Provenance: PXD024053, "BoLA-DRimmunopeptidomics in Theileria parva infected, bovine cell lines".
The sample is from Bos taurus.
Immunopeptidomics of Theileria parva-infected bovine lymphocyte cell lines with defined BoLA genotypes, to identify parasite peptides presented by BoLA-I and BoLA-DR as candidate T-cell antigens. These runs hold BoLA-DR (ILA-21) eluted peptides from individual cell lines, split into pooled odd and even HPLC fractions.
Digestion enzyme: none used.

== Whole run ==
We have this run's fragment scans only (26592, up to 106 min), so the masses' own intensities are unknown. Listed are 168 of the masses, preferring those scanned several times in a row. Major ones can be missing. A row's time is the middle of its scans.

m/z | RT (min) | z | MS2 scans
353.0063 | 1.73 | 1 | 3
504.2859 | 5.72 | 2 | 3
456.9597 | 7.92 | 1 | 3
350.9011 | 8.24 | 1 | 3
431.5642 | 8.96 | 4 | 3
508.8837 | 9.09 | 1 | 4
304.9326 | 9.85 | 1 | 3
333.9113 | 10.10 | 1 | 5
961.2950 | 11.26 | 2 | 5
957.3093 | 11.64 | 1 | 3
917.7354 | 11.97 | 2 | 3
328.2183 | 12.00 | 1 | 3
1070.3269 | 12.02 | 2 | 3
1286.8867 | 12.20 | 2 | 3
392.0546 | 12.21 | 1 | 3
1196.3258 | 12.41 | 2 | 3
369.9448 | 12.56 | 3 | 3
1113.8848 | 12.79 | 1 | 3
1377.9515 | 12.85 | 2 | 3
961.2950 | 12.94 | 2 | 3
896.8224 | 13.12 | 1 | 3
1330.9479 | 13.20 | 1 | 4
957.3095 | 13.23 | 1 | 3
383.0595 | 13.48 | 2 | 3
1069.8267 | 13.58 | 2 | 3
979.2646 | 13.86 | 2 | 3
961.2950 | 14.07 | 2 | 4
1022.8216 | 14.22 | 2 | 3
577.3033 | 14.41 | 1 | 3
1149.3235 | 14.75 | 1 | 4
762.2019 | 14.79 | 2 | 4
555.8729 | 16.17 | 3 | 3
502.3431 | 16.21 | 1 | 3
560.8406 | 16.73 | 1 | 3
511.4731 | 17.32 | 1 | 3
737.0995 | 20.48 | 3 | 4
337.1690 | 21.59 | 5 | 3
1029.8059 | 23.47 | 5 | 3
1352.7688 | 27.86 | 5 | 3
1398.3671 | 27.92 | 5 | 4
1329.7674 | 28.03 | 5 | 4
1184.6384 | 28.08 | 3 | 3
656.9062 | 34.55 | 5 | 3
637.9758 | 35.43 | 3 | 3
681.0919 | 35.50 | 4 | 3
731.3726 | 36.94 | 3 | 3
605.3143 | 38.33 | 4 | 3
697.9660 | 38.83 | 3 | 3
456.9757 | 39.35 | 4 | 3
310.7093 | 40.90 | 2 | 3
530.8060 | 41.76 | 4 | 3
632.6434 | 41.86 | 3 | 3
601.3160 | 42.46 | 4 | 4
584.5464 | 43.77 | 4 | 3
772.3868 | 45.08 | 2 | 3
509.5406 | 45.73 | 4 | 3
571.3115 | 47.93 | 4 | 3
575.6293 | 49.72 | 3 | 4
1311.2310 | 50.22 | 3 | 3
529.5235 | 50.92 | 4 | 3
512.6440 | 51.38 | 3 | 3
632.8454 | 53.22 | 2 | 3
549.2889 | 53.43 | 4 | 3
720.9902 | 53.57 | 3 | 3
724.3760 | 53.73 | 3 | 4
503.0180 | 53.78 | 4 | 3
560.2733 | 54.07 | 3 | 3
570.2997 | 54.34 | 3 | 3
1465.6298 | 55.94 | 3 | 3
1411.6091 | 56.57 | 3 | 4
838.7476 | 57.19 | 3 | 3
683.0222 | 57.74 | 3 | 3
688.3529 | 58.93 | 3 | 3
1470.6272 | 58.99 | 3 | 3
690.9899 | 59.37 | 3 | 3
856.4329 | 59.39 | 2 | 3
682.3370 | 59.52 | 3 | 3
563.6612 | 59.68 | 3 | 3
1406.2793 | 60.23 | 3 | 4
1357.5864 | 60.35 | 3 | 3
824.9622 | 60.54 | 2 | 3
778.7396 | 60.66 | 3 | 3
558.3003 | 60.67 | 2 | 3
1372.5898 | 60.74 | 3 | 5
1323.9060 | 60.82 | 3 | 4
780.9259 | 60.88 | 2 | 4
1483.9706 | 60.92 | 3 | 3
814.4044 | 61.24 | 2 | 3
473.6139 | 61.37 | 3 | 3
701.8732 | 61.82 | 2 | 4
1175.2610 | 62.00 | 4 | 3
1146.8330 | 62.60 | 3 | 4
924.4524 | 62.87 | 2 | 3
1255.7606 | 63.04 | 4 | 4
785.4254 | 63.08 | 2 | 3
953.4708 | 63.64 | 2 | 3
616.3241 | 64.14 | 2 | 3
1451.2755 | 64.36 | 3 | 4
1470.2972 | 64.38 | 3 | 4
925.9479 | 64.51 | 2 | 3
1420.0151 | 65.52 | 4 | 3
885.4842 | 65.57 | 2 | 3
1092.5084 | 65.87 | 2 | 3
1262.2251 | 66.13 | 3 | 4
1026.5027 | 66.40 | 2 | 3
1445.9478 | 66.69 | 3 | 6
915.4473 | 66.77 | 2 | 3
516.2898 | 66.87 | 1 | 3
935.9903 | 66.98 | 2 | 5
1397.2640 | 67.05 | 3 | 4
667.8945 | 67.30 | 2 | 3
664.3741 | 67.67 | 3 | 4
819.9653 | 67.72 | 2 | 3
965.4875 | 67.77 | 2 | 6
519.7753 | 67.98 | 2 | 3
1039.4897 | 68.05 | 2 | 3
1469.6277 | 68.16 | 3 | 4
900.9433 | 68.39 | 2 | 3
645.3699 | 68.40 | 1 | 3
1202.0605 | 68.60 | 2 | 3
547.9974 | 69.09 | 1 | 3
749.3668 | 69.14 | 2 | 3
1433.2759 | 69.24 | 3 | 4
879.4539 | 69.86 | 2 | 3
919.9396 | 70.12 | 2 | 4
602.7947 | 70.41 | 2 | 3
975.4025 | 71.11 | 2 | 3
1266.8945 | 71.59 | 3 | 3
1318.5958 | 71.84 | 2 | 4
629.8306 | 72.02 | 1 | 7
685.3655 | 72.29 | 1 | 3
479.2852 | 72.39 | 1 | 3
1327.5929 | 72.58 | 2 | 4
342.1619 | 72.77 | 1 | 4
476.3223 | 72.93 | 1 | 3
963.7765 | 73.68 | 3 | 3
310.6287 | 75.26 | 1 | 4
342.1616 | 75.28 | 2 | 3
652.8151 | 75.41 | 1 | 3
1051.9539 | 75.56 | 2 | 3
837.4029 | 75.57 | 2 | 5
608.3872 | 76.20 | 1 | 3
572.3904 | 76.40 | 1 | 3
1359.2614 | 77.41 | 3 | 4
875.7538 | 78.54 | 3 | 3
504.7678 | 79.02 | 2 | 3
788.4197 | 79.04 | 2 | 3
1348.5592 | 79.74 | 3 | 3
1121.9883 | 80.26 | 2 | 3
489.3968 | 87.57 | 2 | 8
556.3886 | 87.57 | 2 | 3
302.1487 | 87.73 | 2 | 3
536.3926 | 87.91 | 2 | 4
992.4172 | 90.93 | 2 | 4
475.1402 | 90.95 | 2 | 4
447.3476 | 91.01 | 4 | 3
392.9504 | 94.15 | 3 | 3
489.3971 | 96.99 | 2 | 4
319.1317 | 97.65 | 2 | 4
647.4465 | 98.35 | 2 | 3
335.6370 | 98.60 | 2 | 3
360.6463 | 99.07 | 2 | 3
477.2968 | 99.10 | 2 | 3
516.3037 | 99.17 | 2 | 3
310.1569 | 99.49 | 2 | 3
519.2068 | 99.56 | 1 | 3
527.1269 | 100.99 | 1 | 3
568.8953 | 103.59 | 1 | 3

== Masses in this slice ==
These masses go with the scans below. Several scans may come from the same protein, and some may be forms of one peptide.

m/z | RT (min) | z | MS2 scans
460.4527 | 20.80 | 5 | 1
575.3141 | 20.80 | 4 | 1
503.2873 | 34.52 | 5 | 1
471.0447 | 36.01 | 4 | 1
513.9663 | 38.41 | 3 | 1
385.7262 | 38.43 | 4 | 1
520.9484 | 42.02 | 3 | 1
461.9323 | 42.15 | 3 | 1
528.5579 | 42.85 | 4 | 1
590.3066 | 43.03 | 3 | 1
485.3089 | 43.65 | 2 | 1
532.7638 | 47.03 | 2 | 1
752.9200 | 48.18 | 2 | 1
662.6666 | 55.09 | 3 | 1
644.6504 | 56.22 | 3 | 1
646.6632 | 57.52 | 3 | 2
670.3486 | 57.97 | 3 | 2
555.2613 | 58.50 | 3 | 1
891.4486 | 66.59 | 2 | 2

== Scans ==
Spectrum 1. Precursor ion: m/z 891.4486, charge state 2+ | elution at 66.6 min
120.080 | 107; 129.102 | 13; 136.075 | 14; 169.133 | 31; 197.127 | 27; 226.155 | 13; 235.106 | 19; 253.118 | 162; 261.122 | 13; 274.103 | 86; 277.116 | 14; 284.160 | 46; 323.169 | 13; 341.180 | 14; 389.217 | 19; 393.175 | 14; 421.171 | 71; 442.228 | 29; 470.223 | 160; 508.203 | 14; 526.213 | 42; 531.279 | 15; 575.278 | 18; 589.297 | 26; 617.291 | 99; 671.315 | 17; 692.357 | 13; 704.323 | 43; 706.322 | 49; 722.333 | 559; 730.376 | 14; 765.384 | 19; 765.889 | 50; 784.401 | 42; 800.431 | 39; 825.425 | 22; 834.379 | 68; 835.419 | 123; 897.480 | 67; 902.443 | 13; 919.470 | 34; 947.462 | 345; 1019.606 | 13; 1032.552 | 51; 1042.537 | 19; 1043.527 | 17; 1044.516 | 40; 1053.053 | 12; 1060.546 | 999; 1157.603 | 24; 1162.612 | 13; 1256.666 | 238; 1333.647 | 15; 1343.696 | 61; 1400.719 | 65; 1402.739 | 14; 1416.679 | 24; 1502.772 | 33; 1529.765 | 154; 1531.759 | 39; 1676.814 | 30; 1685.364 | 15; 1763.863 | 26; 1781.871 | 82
Top hit: YPKADMQILPVSGEFS, probability 0.99
Source protein: Hexosyltransferase (CHSY1, F6PU96)
Annotation: 120.080 -> immonium F, 136.075 -> immonium Y, 169.133 -> int(PV-CO), 197.127 -> int(PV), 226.155 -> int(PK), 235.106 -> y2-H2O, 253.118 -> y2, 261.122 -> b2, 274.103 -> int(SGE), 277.116 -> int(EF), 284.160 -> int(PVS), 341.180 -> int(PVSG), 389.217 -> b3, 421.171 -> y4-H2O, 470.223 -> int(PVSGE), 508.203 -> y5-H2O, 526.213 -> y5, 575.278 -> b5, 617.291 -> int(PVSGEF), 671.315 -> int(PKADMQ), 692.357 -> b13-NH3^2+, 704.323 -> y7-H2O, 706.322 -> b6, 722.333 -> y7, 765.384 -> b14^2+, 834.379 -> b7, 835.419 -> y8, 919.470 -> a8, 947.462 -> b8, 1032.552 -> a9, 1042.537 -> b9-H2O, 1043.527 -> b9-NH3, 1060.546 -> b9, 1157.603 -> b10, 1256.666 -> b11, 1343.696 -> b12, 1400.719 -> b13, 1529.765 -> b14, 1781.871 -> precursor

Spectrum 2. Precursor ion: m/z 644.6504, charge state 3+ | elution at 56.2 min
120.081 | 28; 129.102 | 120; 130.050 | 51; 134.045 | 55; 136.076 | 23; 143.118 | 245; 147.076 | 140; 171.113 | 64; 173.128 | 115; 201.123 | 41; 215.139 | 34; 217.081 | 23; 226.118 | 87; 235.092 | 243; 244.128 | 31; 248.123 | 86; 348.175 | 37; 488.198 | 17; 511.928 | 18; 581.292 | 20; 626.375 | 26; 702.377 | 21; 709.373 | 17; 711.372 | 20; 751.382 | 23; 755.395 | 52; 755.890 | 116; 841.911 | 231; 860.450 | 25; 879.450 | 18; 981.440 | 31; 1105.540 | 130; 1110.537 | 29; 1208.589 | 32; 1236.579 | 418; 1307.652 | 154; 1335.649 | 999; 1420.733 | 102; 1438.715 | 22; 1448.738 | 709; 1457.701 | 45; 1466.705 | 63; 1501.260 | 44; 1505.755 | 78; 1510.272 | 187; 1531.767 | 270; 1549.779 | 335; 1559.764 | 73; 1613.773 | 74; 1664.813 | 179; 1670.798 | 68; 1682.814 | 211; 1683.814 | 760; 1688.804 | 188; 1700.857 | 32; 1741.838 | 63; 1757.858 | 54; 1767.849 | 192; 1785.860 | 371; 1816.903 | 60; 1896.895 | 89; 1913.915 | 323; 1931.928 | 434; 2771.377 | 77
Top hit: DKEDFTMMKRAIFATQ, probability 0.99
Source protein: Glycogen [starch] synthase, muscle (GYS1, A7MB78)
Annotation: 120.081 -> immonium F, 130.050 -> y1-NH3, 147.076 -> y1, 226.118 -> b2-H2O, 244.128 -> b2, 248.123 -> y2, 488.198 -> b4, 1438.715 -> a12, 1466.705 -> b12, 1559.764 -> y13, 1613.773 -> b13, 1670.798 -> y14-H2O, 1688.804 -> y14, 1757.858 -> a15, 1767.849 -> b15-H2O, 1785.860 -> b15, 1816.903 -> y15, 1931.928 -> precursor

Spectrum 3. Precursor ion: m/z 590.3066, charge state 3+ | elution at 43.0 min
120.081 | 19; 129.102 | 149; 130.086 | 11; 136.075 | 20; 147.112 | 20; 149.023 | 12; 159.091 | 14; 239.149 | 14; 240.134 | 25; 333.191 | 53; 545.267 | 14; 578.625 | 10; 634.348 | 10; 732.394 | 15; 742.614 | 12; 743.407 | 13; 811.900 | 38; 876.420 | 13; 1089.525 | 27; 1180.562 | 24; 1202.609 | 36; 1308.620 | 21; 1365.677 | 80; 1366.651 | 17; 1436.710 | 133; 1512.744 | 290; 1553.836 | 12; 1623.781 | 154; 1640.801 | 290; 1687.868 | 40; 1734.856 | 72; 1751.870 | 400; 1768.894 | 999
Top hit: KQFYINVEREEWK, probability 0.99
Source protein: Eukaryotic initiation factor 4A-II (EIF4A2, Q3SZ65)
Annotation: 120.081 -> b2-H2O^2+, 129.102 -> y1-H2O, 130.086 -> y1-NH3, 136.075 -> immonium Y, 147.112 -> y1, 159.091 -> immonium W, 239.149 -> b2-H2O, 240.134 -> b2-NH3, 333.191 -> y2, 545.267 -> y8^2+, 811.900 -> b12^2+, 876.420 -> y6, 1089.525 -> y8, 1202.609 -> y9, 1365.677 -> y10, 1436.710 -> b11, 1512.744 -> y11, 1623.781 -> y12-NH3, 1640.801 -> y12, 1768.894 -> precursor

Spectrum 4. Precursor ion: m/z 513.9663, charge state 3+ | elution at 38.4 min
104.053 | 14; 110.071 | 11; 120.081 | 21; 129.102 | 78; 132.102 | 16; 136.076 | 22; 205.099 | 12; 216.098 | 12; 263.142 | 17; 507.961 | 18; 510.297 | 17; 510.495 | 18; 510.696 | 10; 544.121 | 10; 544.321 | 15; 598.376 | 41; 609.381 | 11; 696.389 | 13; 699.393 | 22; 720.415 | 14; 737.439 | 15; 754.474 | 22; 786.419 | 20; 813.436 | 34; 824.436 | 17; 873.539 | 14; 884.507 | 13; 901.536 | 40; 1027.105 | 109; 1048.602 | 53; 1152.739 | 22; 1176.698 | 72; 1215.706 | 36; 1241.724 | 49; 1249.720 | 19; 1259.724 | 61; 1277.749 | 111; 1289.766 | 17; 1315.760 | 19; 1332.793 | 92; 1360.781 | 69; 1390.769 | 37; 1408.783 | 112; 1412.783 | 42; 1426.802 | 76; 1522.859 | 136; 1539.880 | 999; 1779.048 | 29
Top hit: RKKVNQFFKTML, probability 0.99
Source protein: Dedicator of cytokinesis 2 (DOCK2, A0A3Q1LWX5)
Annotation: 104.053 -> immonium M, 120.081 -> immonium F, 132.102 -> y1, 263.142 -> y2, 507.961 -> precursor-H2O^3+, 609.381 -> b5-NH3, 696.389 -> b11-NH3^2+, 737.439 -> b6-NH3, 754.474 -> b6, 786.419 -> y6, 873.539 -> a7, 884.507 -> b7-NH3, 901.536 -> b7, 1048.602 -> b8, 1176.698 -> b9, 1259.724 -> b10-H2O, 1277.749 -> b10, 1390.769 -> b11-H2O, 1408.783 -> b11, 1539.880 -> precursor

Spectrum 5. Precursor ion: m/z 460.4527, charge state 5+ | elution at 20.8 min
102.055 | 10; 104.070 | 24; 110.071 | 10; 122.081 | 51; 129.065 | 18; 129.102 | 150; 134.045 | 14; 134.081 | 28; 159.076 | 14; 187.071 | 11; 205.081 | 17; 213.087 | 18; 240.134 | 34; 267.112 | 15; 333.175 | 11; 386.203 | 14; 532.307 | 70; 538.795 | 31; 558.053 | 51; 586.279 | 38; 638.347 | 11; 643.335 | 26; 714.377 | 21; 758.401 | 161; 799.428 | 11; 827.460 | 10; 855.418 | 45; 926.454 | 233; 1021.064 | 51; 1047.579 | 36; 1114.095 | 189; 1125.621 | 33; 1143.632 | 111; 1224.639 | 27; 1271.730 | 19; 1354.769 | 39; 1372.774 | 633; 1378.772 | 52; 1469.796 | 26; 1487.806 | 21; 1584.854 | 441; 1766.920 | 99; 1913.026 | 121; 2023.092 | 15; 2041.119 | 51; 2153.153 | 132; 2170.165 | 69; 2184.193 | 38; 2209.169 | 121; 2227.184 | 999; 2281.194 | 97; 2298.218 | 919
Top hit: AGEKAEKPDTKEKKPEAKKAD, probability 0.99
Source protein: Large ribosomal subunit protein eL6 (RPL6, Q58DQ3)
Annotation: 102.055 -> immonium E, 129.065 -> b2, 134.045 -> y1, 187.071 -> y2-H2O, 205.081 -> y2, 213.087 -> int(PD), 333.175 -> y3, 386.203 -> b4, 532.307 -> y5, 586.279 -> b6, 638.347 -> y17^3+, 643.335 -> y6-H2O, 714.377 -> b7, 758.401 -> y7, 926.454 -> b9, 1021.064 -> y18^2+, 1047.579 -> b19^2+, 1114.095 -> y20^2+, 1125.621 -> y10-H2O, 1143.632 -> y10, 1271.730 -> y11, 1354.769 -> y12-H2O, 1372.774 -> y12, 1469.796 -> y13-H2O, 1487.806 -> y13, 1584.854 -> y14, 1766.920 -> b16, 1913.026 -> y17, 2041.119 -> y18, 2153.153 -> y19-NH3, 2170.165 -> y19, 2209.169 -> y20-H2O, 2227.184 -> y20, 2298.218 -> precursor

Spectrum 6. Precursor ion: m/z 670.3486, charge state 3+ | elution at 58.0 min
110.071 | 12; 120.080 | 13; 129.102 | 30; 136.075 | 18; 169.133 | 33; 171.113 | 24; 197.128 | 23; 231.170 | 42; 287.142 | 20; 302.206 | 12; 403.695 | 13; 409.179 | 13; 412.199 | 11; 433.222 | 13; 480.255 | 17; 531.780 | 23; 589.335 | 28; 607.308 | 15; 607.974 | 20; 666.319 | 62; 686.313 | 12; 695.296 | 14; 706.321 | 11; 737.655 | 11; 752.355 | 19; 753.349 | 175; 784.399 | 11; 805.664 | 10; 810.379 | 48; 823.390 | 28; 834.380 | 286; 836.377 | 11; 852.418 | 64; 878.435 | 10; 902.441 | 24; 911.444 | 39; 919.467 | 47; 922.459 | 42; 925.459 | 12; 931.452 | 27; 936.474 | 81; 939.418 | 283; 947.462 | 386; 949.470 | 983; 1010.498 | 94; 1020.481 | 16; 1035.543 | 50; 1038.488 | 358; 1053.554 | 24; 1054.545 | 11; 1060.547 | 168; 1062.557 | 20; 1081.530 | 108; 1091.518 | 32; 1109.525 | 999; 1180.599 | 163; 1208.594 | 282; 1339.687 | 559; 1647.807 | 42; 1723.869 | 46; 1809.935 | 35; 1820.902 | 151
Compared with scan 1, this peptide measures about 227.14 Da heavier. Recurring here: scan 1's b6, b7, b8 and b9. Shifted by that mass: that scan's y2 to 480.255 (y4 here), y5 to 753.349 (y7 here), y7 to 949.470 (y9 here), y8 to 1062.557 (y10 here).
Top hit: YPKADMQILPVSGEFSRA, probability 0.90
Source protein: Hexosyltransferase (CHSY1, F6PU96)
Annotation: 120.080 -> immonium F, 136.075 -> immonium Y, 409.179 -> b7-NH3^2+, 480.255 -> y4, 531.780 -> y10^2+, 666.319 -> y6, 706.321 -> b6, 753.349 -> y7, 834.380 -> b7, 852.418 -> y8, 919.467 -> a8, 931.452 -> y9-H2O, 947.462 -> b8, 949.470 -> y9, 1060.547 -> b9, 1062.557 -> y10

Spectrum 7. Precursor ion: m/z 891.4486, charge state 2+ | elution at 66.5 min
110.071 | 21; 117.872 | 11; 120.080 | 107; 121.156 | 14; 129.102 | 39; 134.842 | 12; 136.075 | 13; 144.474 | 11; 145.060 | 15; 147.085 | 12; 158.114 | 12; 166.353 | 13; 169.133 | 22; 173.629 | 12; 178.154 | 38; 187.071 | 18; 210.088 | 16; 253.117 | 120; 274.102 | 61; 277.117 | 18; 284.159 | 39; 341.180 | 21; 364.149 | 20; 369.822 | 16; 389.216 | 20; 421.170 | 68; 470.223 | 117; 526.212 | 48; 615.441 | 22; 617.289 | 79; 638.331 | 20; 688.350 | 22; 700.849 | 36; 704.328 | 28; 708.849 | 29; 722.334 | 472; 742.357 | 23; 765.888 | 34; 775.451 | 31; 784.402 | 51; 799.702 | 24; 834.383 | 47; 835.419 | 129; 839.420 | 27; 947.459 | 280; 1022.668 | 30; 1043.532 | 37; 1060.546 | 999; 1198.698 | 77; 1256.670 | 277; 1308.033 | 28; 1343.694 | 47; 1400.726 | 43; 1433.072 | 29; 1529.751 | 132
Same precursor as scan 1 and at about the same time. Shared peaks include that scan's b11, b12, b13, b14, y2, y5, y7 and y8.
Top hit: YPKADMQILPVSGEFS, probability 0.99
Source protein: Hexosyltransferase (CHSY1, F6PU96)
Annotation: 120.080 -> immonium F, 136.075 -> immonium Y, 145.060 -> int(SG), 187.071 -> int(AD), 253.117 -> y2, 274.102 -> int(SGE), 277.117 -> int(EF), 284.159 -> int(PVS), 341.180 -> int(PVSG), 364.149 -> y3-H2O, 389.216 -> b3, 421.170 -> y4-H2O, 470.223 -> int(PVSGE), 526.212 -> y5, 617.289 -> int(PVSGEF), 704.328 -> y7-H2O, 722.334 -> y7, 834.383 -> b7, 835.419 -> y8, 947.459 -> b8, 1043.532 -> b9-NH3, 1060.546 -> b9, 1256.670 -> b11, 1343.694 -> b12, 1400.726 -> b13, 1529.751 -> b14

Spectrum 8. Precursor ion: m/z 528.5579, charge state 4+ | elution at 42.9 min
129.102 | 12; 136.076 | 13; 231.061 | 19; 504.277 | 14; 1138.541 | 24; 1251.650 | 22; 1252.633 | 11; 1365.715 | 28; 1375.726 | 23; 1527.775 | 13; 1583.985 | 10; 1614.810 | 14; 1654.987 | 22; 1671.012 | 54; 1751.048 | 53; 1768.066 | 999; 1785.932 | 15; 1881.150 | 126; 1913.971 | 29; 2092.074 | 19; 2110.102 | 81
Top hit: DDIPSALRIAKKKRWNSI, probability 0.60 or anything else, probability 0.40
Source protein: E3 ubiquitin-protein ligase CHIP (STUB1, E1B7G3), if the peptide is right
Annotation: 231.061 -> b2, 1583.985 -> y13, 1671.012 -> y14, 1751.048 -> y15-NH3, 1768.066 -> y15, 1881.150 -> y16

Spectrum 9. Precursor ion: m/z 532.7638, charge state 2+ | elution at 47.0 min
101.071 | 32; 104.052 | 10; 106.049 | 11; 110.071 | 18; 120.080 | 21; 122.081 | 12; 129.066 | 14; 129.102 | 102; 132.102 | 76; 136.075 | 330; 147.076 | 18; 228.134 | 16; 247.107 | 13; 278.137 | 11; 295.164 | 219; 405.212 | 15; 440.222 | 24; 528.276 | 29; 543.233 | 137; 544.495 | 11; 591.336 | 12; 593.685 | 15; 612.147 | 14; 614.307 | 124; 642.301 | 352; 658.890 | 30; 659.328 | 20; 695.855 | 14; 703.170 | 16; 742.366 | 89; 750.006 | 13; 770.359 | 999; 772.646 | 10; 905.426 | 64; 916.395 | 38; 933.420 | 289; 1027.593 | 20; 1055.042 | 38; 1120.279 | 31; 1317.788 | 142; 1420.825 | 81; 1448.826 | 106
Top hit: RGPECVQYL, probability 0.95
Source protein: Exportin-T (XPOT, E1B8Q8)
Annotation: 101.071 -> immonium Q, 132.102 -> y1, 136.075 -> immonium Y, 228.134 -> int(VQ), 295.164 -> y2, 405.212 -> y3-H2O, 440.222 -> b4, 543.233 -> b5, 614.307 -> a6, 642.301 -> b6, 742.366 -> a7, 770.359 -> b7, 905.426 -> a8, 916.395 -> b8-NH3, 933.420 -> b8

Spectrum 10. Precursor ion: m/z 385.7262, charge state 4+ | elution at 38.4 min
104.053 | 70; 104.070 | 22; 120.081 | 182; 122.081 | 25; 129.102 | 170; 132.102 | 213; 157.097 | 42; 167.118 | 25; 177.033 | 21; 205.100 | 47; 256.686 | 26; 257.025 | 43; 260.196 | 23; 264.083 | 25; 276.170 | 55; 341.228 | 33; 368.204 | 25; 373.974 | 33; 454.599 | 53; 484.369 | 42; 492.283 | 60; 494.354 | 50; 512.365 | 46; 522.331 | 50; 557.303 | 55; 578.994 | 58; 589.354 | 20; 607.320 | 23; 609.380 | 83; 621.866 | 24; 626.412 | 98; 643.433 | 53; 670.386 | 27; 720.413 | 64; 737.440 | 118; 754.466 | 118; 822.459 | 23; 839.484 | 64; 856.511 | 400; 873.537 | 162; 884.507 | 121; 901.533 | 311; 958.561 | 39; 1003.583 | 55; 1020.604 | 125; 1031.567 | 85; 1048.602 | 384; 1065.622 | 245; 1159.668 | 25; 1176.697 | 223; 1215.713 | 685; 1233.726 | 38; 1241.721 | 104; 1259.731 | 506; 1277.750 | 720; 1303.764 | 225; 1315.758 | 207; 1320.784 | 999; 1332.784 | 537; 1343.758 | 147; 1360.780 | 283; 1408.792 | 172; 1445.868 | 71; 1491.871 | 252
Same neutral mass as scan 4, at another charge and at about the same time. Recurring here: that scan's b6, b7, b8, b9, b10, b11 and y1.
Top hit: RKKVNQFFKTML, probability 0.99
Source protein: Dedicator of cytokinesis 2 (DOCK2, A0A3Q1LWX5)
Annotation: 104.053 -> immonium M, 120.081 -> immonium F, 132.102 -> y1, 256.686 -> b4^2+, 484.369 -> a4, 492.283 -> y4, 494.354 -> b4-H2O, 512.365 -> b4, 609.380 -> b5-NH3, 626.412 -> b5, 737.440 -> b6-NH3, 754.466 -> b6, 873.537 -> a7, 884.507 -> b7-NH3, 901.533 -> b7, 1020.604 -> a8, 1031.567 -> b8-NH3, 1048.602 -> b8, 1159.668 -> b9-NH3, 1176.697 -> b9, 1259.731 -> b10-H2O, 1277.750 -> b10, 1408.792 -> b11

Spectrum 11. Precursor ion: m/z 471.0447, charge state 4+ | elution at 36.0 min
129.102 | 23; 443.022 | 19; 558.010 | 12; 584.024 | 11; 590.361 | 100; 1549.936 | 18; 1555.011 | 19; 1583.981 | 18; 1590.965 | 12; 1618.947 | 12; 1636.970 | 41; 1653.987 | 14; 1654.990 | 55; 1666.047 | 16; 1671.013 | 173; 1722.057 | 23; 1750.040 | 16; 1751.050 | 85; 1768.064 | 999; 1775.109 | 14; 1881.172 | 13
Top hit: IPSALRIAKKKRWNSI, probability 0.90
Source protein: E3 ubiquitin-protein ligase CHIP (STUB1, E1B7G3)
Annotation: 584.024 -> b15^3+, 1583.981 -> y13, 1653.987 -> y14-NH3, 1671.013 -> y14, 1722.057 -> a15, 1750.040 -> b15, 1751.050 -> y15-NH3, 1768.064 -> y15

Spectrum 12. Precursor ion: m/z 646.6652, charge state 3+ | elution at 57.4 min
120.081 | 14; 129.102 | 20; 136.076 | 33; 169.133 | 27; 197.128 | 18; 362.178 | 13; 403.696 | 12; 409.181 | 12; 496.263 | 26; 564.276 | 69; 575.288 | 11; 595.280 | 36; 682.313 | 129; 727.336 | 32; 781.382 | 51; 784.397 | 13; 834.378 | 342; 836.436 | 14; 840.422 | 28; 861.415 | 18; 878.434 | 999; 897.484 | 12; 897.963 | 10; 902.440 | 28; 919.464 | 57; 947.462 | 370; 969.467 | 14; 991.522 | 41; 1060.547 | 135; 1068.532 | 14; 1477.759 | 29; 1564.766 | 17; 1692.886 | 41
Compared with scan 6, this peptide measures about 71.05 Da lighter. Shared peaks include scan 6's b7, b8 and b9. Shifted by that mass: scan 6's y6 to 595.280 (y5 here), y7 to 682.313 (y6 here), y8 to 781.382 (y7 here), y9 to 878.434 (y8 here), y10 to 991.522 (y9 here).
Top hit: YPKADMQILPVSGEFSR, probability 0.90
Source protein: Hexosyltransferase (CHSY1, F6PU96)
Annotation: 120.081 -> immonium F, 136.076 -> immonium Y, 169.133 -> int(PV-CO), 197.128 -> int(PV), 409.181 -> b7-NH3^2+, 496.263 -> y9^2+, 595.280 -> y5, 682.313 -> y6, 781.382 -> y7, 834.378 -> b7, 861.415 -> y8-NH3, 878.434 -> y8, 919.464 -> a8, 947.462 -> b8, 991.522 -> y9, 1060.547 -> b9

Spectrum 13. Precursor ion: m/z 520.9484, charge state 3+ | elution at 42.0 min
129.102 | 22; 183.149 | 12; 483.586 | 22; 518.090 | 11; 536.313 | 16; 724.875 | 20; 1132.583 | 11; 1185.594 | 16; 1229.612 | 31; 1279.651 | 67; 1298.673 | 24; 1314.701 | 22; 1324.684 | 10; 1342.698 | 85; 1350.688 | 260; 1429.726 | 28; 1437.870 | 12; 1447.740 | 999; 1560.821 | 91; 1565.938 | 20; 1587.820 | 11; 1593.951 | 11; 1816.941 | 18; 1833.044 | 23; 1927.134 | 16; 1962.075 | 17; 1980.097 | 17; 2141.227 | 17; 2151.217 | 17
Top hit: LPAFFERRSHTLS, probability 0.90
Source protein: Protein ECT2 (ECT2, F1MJ58)
Annotation: 183.149 -> a2, 1132.583 -> y9, 1279.651 -> y10, 1314.701 -> a11, 1324.684 -> b11-H2O, 1342.698 -> b11, 1350.688 -> y11, 1429.726 -> y12-H2O, 1447.740 -> y12, 1560.821 -> precursor

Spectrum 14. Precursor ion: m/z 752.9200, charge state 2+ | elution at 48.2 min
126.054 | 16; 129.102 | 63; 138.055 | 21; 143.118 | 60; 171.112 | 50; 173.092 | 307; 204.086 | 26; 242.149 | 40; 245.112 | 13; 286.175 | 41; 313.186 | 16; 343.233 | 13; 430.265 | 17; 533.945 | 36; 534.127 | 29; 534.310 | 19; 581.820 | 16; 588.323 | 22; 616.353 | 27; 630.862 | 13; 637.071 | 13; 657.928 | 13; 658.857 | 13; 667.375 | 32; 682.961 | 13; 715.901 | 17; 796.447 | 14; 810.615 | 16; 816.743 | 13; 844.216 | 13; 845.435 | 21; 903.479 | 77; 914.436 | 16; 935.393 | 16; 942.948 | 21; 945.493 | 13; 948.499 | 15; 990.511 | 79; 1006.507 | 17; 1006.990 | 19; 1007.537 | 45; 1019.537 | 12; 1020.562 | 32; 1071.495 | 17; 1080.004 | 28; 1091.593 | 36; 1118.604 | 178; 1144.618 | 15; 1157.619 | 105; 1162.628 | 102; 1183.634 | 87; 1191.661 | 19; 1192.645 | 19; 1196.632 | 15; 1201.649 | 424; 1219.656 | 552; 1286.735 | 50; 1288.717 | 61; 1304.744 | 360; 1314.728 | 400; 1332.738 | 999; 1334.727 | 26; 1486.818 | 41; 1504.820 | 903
Top hit: AVAAFRTWSKTIPG, probability 0.99
Source protein: Hexosyltransferase (CHSY1, F6PU96)
Annotation: 143.118 -> a2, 171.112 -> b2, 173.092 -> y2, 242.149 -> b3, 286.175 -> y3, 313.186 -> b4, 343.233 -> int(KTI), 430.265 -> int(SKTI), 616.353 -> b6, 658.857 -> y12-H2O^2+, 903.479 -> b8, 990.511 -> b9, 1118.604 -> b10, 1191.661 -> a11, 1192.645 -> y10, 1201.649 -> b11-H2O, 1219.656 -> b11, 1304.744 -> a12, 1314.728 -> b12-H2O, 1332.738 -> b12, 1334.727 -> y12, 1504.820 -> precursor

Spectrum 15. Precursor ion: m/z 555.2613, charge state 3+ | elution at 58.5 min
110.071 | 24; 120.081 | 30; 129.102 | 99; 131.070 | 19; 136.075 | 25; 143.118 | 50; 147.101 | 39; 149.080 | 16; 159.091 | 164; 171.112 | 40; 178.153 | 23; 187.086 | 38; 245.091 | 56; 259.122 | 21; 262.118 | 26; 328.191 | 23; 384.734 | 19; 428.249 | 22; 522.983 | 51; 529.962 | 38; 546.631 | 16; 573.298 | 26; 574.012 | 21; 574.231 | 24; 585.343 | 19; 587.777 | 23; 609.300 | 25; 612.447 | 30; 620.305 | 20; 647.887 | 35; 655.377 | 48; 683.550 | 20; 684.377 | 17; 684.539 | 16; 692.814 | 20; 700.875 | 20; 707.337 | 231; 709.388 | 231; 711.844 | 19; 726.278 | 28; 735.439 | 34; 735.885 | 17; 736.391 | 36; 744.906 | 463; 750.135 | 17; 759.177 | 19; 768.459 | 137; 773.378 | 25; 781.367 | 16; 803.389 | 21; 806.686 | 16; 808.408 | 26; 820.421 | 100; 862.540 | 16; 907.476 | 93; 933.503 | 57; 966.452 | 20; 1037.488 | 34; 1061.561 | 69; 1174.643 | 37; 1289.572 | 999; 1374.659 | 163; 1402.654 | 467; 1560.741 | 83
Top hit: SDRTITEYAHDIWG, probability 0.99
Source protein: Glycogen phosphorylase, brain form (PYGB, Q3B7M9)
Annotation: 110.071 -> immonium H, 136.075 -> immonium Y, 159.091 -> immonium W, 262.118 -> y2, 573.298 -> b5, 587.777 -> b10^2+, 803.389 -> b7, 966.452 -> b8, 1037.488 -> b9, 1289.572 -> b11, 1374.659 -> a12, 1402.654 -> b12

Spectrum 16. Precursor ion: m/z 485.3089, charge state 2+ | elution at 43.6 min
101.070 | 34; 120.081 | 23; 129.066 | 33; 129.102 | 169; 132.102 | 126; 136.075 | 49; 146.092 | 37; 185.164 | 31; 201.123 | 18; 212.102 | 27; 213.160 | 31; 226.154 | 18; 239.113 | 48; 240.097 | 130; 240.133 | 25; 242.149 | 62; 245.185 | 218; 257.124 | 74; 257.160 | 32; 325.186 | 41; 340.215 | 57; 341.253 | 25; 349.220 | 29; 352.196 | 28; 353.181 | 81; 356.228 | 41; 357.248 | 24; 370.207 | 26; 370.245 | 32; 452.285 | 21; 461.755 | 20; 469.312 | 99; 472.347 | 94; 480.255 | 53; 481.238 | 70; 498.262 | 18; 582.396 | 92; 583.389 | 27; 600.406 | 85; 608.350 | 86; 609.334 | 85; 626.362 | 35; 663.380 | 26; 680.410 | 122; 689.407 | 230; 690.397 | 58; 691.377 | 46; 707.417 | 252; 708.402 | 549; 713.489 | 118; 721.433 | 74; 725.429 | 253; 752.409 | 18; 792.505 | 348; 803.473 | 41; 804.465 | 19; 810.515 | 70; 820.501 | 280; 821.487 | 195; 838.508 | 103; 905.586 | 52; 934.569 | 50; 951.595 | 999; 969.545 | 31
Top hit: QQIQKVIL, probability 0.99
Source protein: Eukaryotic initiation factor 4A-II (EIF4A2, Q3SZ65)
Annotation: 101.070 -> a1, 132.102 -> y1, 185.164 -> int(VI-CO), 213.160 -> int(VI), 239.113 -> b2-H2O, 240.097 -> b2-NH3, 242.149 -> int(QI), 245.185 -> y2, 257.124 -> b2, 257.160 -> int(QK), 341.253 -> int(KVI), 352.196 -> b3-H2O, 353.181 -> b3-NH3, 356.228 -> int(QKV), 357.248 -> y6^2+, 370.207 -> b3, 370.245 -> int(IQK), 469.312 -> int(IQKV), 472.347 -> y4, 480.255 -> b4-H2O, 481.238 -> b4-NH3, 498.262 -> b4, 600.406 -> y5, 608.350 -> b5-H2O, 609.334 -> b5-NH3, 626.362 -> b5, 707.417 -> b6-H2O, 708.402 -> b6-NH3, 713.489 -> y6, 725.429 -> b6, 810.515 -> a7, 820.501 -> b7-H2O, 821.487 -> b7-NH3, 838.508 -> b7

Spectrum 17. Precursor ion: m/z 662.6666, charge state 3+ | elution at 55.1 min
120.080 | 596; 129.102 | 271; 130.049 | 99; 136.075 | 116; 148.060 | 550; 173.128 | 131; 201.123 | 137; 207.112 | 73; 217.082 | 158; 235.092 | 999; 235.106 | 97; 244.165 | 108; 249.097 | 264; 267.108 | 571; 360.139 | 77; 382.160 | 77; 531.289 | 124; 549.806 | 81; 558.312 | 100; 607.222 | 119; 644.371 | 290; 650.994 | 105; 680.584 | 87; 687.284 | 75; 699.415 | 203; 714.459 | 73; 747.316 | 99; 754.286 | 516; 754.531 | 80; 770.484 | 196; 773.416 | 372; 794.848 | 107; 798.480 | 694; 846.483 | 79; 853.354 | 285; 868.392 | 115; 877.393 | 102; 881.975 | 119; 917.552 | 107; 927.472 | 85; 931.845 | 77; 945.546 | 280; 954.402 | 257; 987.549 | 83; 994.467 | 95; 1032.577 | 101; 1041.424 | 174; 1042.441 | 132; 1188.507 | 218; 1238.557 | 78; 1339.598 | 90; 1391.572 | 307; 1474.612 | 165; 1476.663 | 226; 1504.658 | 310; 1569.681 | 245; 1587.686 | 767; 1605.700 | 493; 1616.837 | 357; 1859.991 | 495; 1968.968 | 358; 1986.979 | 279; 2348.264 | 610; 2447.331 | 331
Top hit: KDRVTVVFSTVFKDDDD, probability 0.90
Source protein: Actin-related protein 2/3 complex subunit 2 (ARPC2, Q3MHR7)
Annotation: 120.080 -> immonium F, 558.312 -> b10-H2O^2+, 607.222 -> y5, 699.415 -> b6, 754.286 -> y6, 770.484 -> a7, 798.480 -> b7, 853.354 -> y7, 917.552 -> a8, 945.546 -> b8, 954.402 -> y8, 1032.577 -> b9, 1041.424 -> y9, 1188.507 -> y10

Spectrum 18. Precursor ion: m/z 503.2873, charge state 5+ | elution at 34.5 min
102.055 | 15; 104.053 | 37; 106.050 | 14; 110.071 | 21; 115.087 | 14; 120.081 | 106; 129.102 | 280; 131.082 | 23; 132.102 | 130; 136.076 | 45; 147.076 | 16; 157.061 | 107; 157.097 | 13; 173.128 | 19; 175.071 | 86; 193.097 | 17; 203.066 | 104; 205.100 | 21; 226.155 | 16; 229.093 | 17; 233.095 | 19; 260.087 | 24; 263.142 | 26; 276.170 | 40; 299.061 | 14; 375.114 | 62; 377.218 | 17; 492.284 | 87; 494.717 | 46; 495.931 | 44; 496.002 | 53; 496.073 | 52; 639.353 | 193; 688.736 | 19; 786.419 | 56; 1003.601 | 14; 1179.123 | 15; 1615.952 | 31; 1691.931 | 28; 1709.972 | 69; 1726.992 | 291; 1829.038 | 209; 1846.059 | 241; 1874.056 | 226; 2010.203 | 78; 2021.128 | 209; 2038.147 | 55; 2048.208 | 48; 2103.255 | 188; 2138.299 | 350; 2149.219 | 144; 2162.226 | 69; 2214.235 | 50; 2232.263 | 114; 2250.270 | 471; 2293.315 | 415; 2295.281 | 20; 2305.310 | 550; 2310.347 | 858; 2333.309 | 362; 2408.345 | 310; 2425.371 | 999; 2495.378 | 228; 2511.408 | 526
Compared with scan 4, the neutral mass is about 972.52 Da heavier. The peaks in common include that scan's y1, y2 and y6. Shifted by that mass: scan 4's b6 to 1726.992 (b15 here), b7 to 1874.056 (b16 here), b8 to 2021.128 (b17 here), b9 to 2149.219 (b18 here), b10 to 2250.270 (b19 here).
Top hit: SDGDKKTLKRKKVNQFFKTML, probability 0.99
Source protein: Dedicator of cytokinesis 2 (DOCK2, A0A3Q1LWX5)
Annotation: 104.053 -> immonium M, 120.081 -> immonium F, 132.102 -> y1, 175.071 -> a2, 203.066 -> b2, 205.100 -> int(TM-CO), 233.095 -> int(TM), 260.087 -> b3, 263.142 -> y2, 276.170 -> int(FK), 375.114 -> b4, 377.218 -> b10^3+, 492.284 -> y4, 639.353 -> y5, 786.419 -> y6, 1709.972 -> b15-NH3, 1726.992 -> b15, 1846.059 -> a16, 1874.056 -> b16, 2010.203 -> y16, 2021.128 -> b17, 2138.299 -> y17, 2149.219 -> b18, 2232.263 -> b19-H2O, 2250.270 -> b19, 2293.315 -> y19-NH3, 2310.347 -> y19, 2408.345 -> y20-NH3, 2425.371 -> y20

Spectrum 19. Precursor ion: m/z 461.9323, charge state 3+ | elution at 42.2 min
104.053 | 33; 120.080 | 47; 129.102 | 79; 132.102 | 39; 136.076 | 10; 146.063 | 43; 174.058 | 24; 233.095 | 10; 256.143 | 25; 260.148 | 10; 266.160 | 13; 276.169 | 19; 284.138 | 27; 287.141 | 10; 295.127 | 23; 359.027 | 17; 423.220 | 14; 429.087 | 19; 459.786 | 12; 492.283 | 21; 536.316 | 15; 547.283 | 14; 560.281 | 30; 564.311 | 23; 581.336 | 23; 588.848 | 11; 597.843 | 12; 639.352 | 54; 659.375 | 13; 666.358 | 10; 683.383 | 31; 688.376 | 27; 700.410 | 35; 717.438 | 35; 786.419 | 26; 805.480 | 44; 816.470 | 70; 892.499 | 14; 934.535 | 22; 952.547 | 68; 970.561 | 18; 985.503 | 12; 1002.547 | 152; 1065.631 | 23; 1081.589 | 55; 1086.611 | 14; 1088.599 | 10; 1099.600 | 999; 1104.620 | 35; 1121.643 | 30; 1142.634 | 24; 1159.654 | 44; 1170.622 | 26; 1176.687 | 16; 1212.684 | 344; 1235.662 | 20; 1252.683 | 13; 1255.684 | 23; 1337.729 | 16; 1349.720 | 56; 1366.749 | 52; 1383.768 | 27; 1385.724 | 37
Against scan 10, this peptide measures about 156.10 Da lighter. The peaks in common include that scan's y1 and y4. Moved by the same mass: scan 10's b8 to 892.499 (b7 here), b10 to 1121.643 (b9 here), b11 to 1252.683 (b10 here).
Top hit: KKVNQFFKTML, probability 0.99
Source protein: Dedicator of cytokinesis 2 (DOCK2, A0A3Q1LWX5)
Annotation: 104.053 -> immonium M, 120.080 -> immonium F, 129.102 -> b2^2+, 132.102 -> y1, 492.283 -> y4, 581.336 -> b5-NH3, 639.352 -> y5, 786.419 -> y6, 892.499 -> b7, 1104.620 -> b9-NH3, 1121.643 -> b9, 1235.662 -> b10-NH3, 1252.683 -> b10, 1255.684 -> y10

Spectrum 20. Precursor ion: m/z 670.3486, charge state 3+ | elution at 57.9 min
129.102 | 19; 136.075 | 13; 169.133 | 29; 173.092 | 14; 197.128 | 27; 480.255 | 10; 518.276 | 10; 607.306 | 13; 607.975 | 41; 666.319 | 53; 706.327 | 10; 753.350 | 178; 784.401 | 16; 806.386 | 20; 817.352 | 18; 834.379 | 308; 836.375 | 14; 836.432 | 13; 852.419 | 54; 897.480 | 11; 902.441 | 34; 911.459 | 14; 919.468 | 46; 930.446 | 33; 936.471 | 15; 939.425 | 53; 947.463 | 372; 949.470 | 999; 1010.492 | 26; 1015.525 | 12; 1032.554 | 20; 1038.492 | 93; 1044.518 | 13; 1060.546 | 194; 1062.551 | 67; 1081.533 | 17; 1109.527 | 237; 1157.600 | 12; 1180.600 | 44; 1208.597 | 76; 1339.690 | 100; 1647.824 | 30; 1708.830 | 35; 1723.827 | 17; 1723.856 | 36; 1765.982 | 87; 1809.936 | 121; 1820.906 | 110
Same precursor as scan 6 and at about the same time. Shared peaks include scan 6's b8, b9, y4, y6, y7, y8, y9 and y10.
Top hit: YPKADMQILPVSGEFSRA, probability 0.90
Source protein: Hexosyltransferase (CHSY1, F6PU96)
Annotation: 136.075 -> immonium Y, 169.133 -> int(PV-CO), 197.128 -> int(PV), 480.255 -> y4, 666.319 -> y6, 706.327 -> b6, 753.350 -> y7, 806.386 -> a7, 817.352 -> b7-NH3, 834.379 -> b7, 852.419 -> y8, 919.468 -> a8, 947.463 -> b8, 949.470 -> y9, 1032.554 -> a9, 1060.546 -> b9, 1062.551 -> y10, 1157.600 -> b10

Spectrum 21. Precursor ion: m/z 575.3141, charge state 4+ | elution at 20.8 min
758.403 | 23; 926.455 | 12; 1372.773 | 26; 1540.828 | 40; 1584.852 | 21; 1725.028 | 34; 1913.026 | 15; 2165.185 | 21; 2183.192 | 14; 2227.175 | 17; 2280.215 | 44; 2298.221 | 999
Same neutral mass as scan 5, in a different charge state and at about the same time. Shared peaks include scan 5's b9, y7, y12, y14, y17 and y20.
Top hit: AGEKAEKPDTKEKKPEAKKAD, probability 0.90
Source protein: Large ribosomal subunit protein eL6 (RPL6, Q58DQ3)
Annotation: 758.403 -> y7, 926.455 -> b9, 1372.773 -> y12, 1540.828 -> b14, 1584.852 -> y14, 1913.026 -> y17, 2165.185 -> b20, 2227.175 -> y20, 2298.221 -> precursor

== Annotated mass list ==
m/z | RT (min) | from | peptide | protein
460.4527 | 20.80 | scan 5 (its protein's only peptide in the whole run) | AGEKAEKPDTKEKKPEAKKAD | RPL6 (rests on one peptide)
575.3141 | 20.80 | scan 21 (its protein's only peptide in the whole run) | AGEKAEKPDTKEKKPEAKKAD | RPL6 (rests on one peptide)
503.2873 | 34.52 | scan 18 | SDGDKKTLKRKKVNQFFKTML | DOCK2
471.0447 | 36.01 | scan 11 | IPSALRIAKKKRWNSI | STUB1
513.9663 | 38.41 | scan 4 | RKKVNQFFKTML | DOCK2
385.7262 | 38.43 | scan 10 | RKKVNQFFKTML | DOCK2
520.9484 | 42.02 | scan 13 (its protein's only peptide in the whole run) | LPAFFERRSHTLS | ECT2 (rests on one peptide)
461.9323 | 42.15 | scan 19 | KKVNQFFKTML | DOCK2
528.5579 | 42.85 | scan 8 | DDIPSALRIAKKKRWNSI (uncertain) | STUB1, if the peptide is right
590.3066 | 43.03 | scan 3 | KQFYINVEREEWK | EIF4A2
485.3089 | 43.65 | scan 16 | QQIQKVIL | EIF4A2
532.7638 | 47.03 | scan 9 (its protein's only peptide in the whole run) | RGPECVQYL | XPOT (rests on one peptide)
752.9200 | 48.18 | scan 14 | AVAAFRTWSKTIPG | CHSY1
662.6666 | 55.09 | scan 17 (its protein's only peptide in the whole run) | KDRVTVVFSTVFKDDDD | ARPC2 (rests on one peptide)
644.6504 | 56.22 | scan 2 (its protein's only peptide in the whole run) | DKEDFTMMKRAIFATQ | GYS1 (rests on one peptide)
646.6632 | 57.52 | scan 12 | YPKADMQILPVSGEFSR | CHSY1
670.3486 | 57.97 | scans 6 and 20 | YPKADMQILPVSGEFSRA | CHSY1
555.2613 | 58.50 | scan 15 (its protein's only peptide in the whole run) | SDRTITEYAHDIWG | PYGB (rests on one peptide)
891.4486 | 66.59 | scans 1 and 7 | YPKADMQILPVSGEFS | CHSY1

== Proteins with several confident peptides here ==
- Scans 1, 6, 7, 12, 14 and 20: 4 peptides of Hexosyltransferase (CHSY1, F6PU96). These scans cover residues 103-116 and 595-612 of its 803 residues.
- Scans 3 and 16: 2 peptides of Eukaryotic initiation factor 4A-II (EIF4A2, Q3SZ65). These scans cover residues 115-122 and 248-260 of its 407 residues.
- Scans 4, 10, 18 and 19: 3 peptides of Dedicator of cytokinesis 2 (DOCK2, A0A3Q1LWX5). These scans cover residues 1791-1811 of its 1830 residues.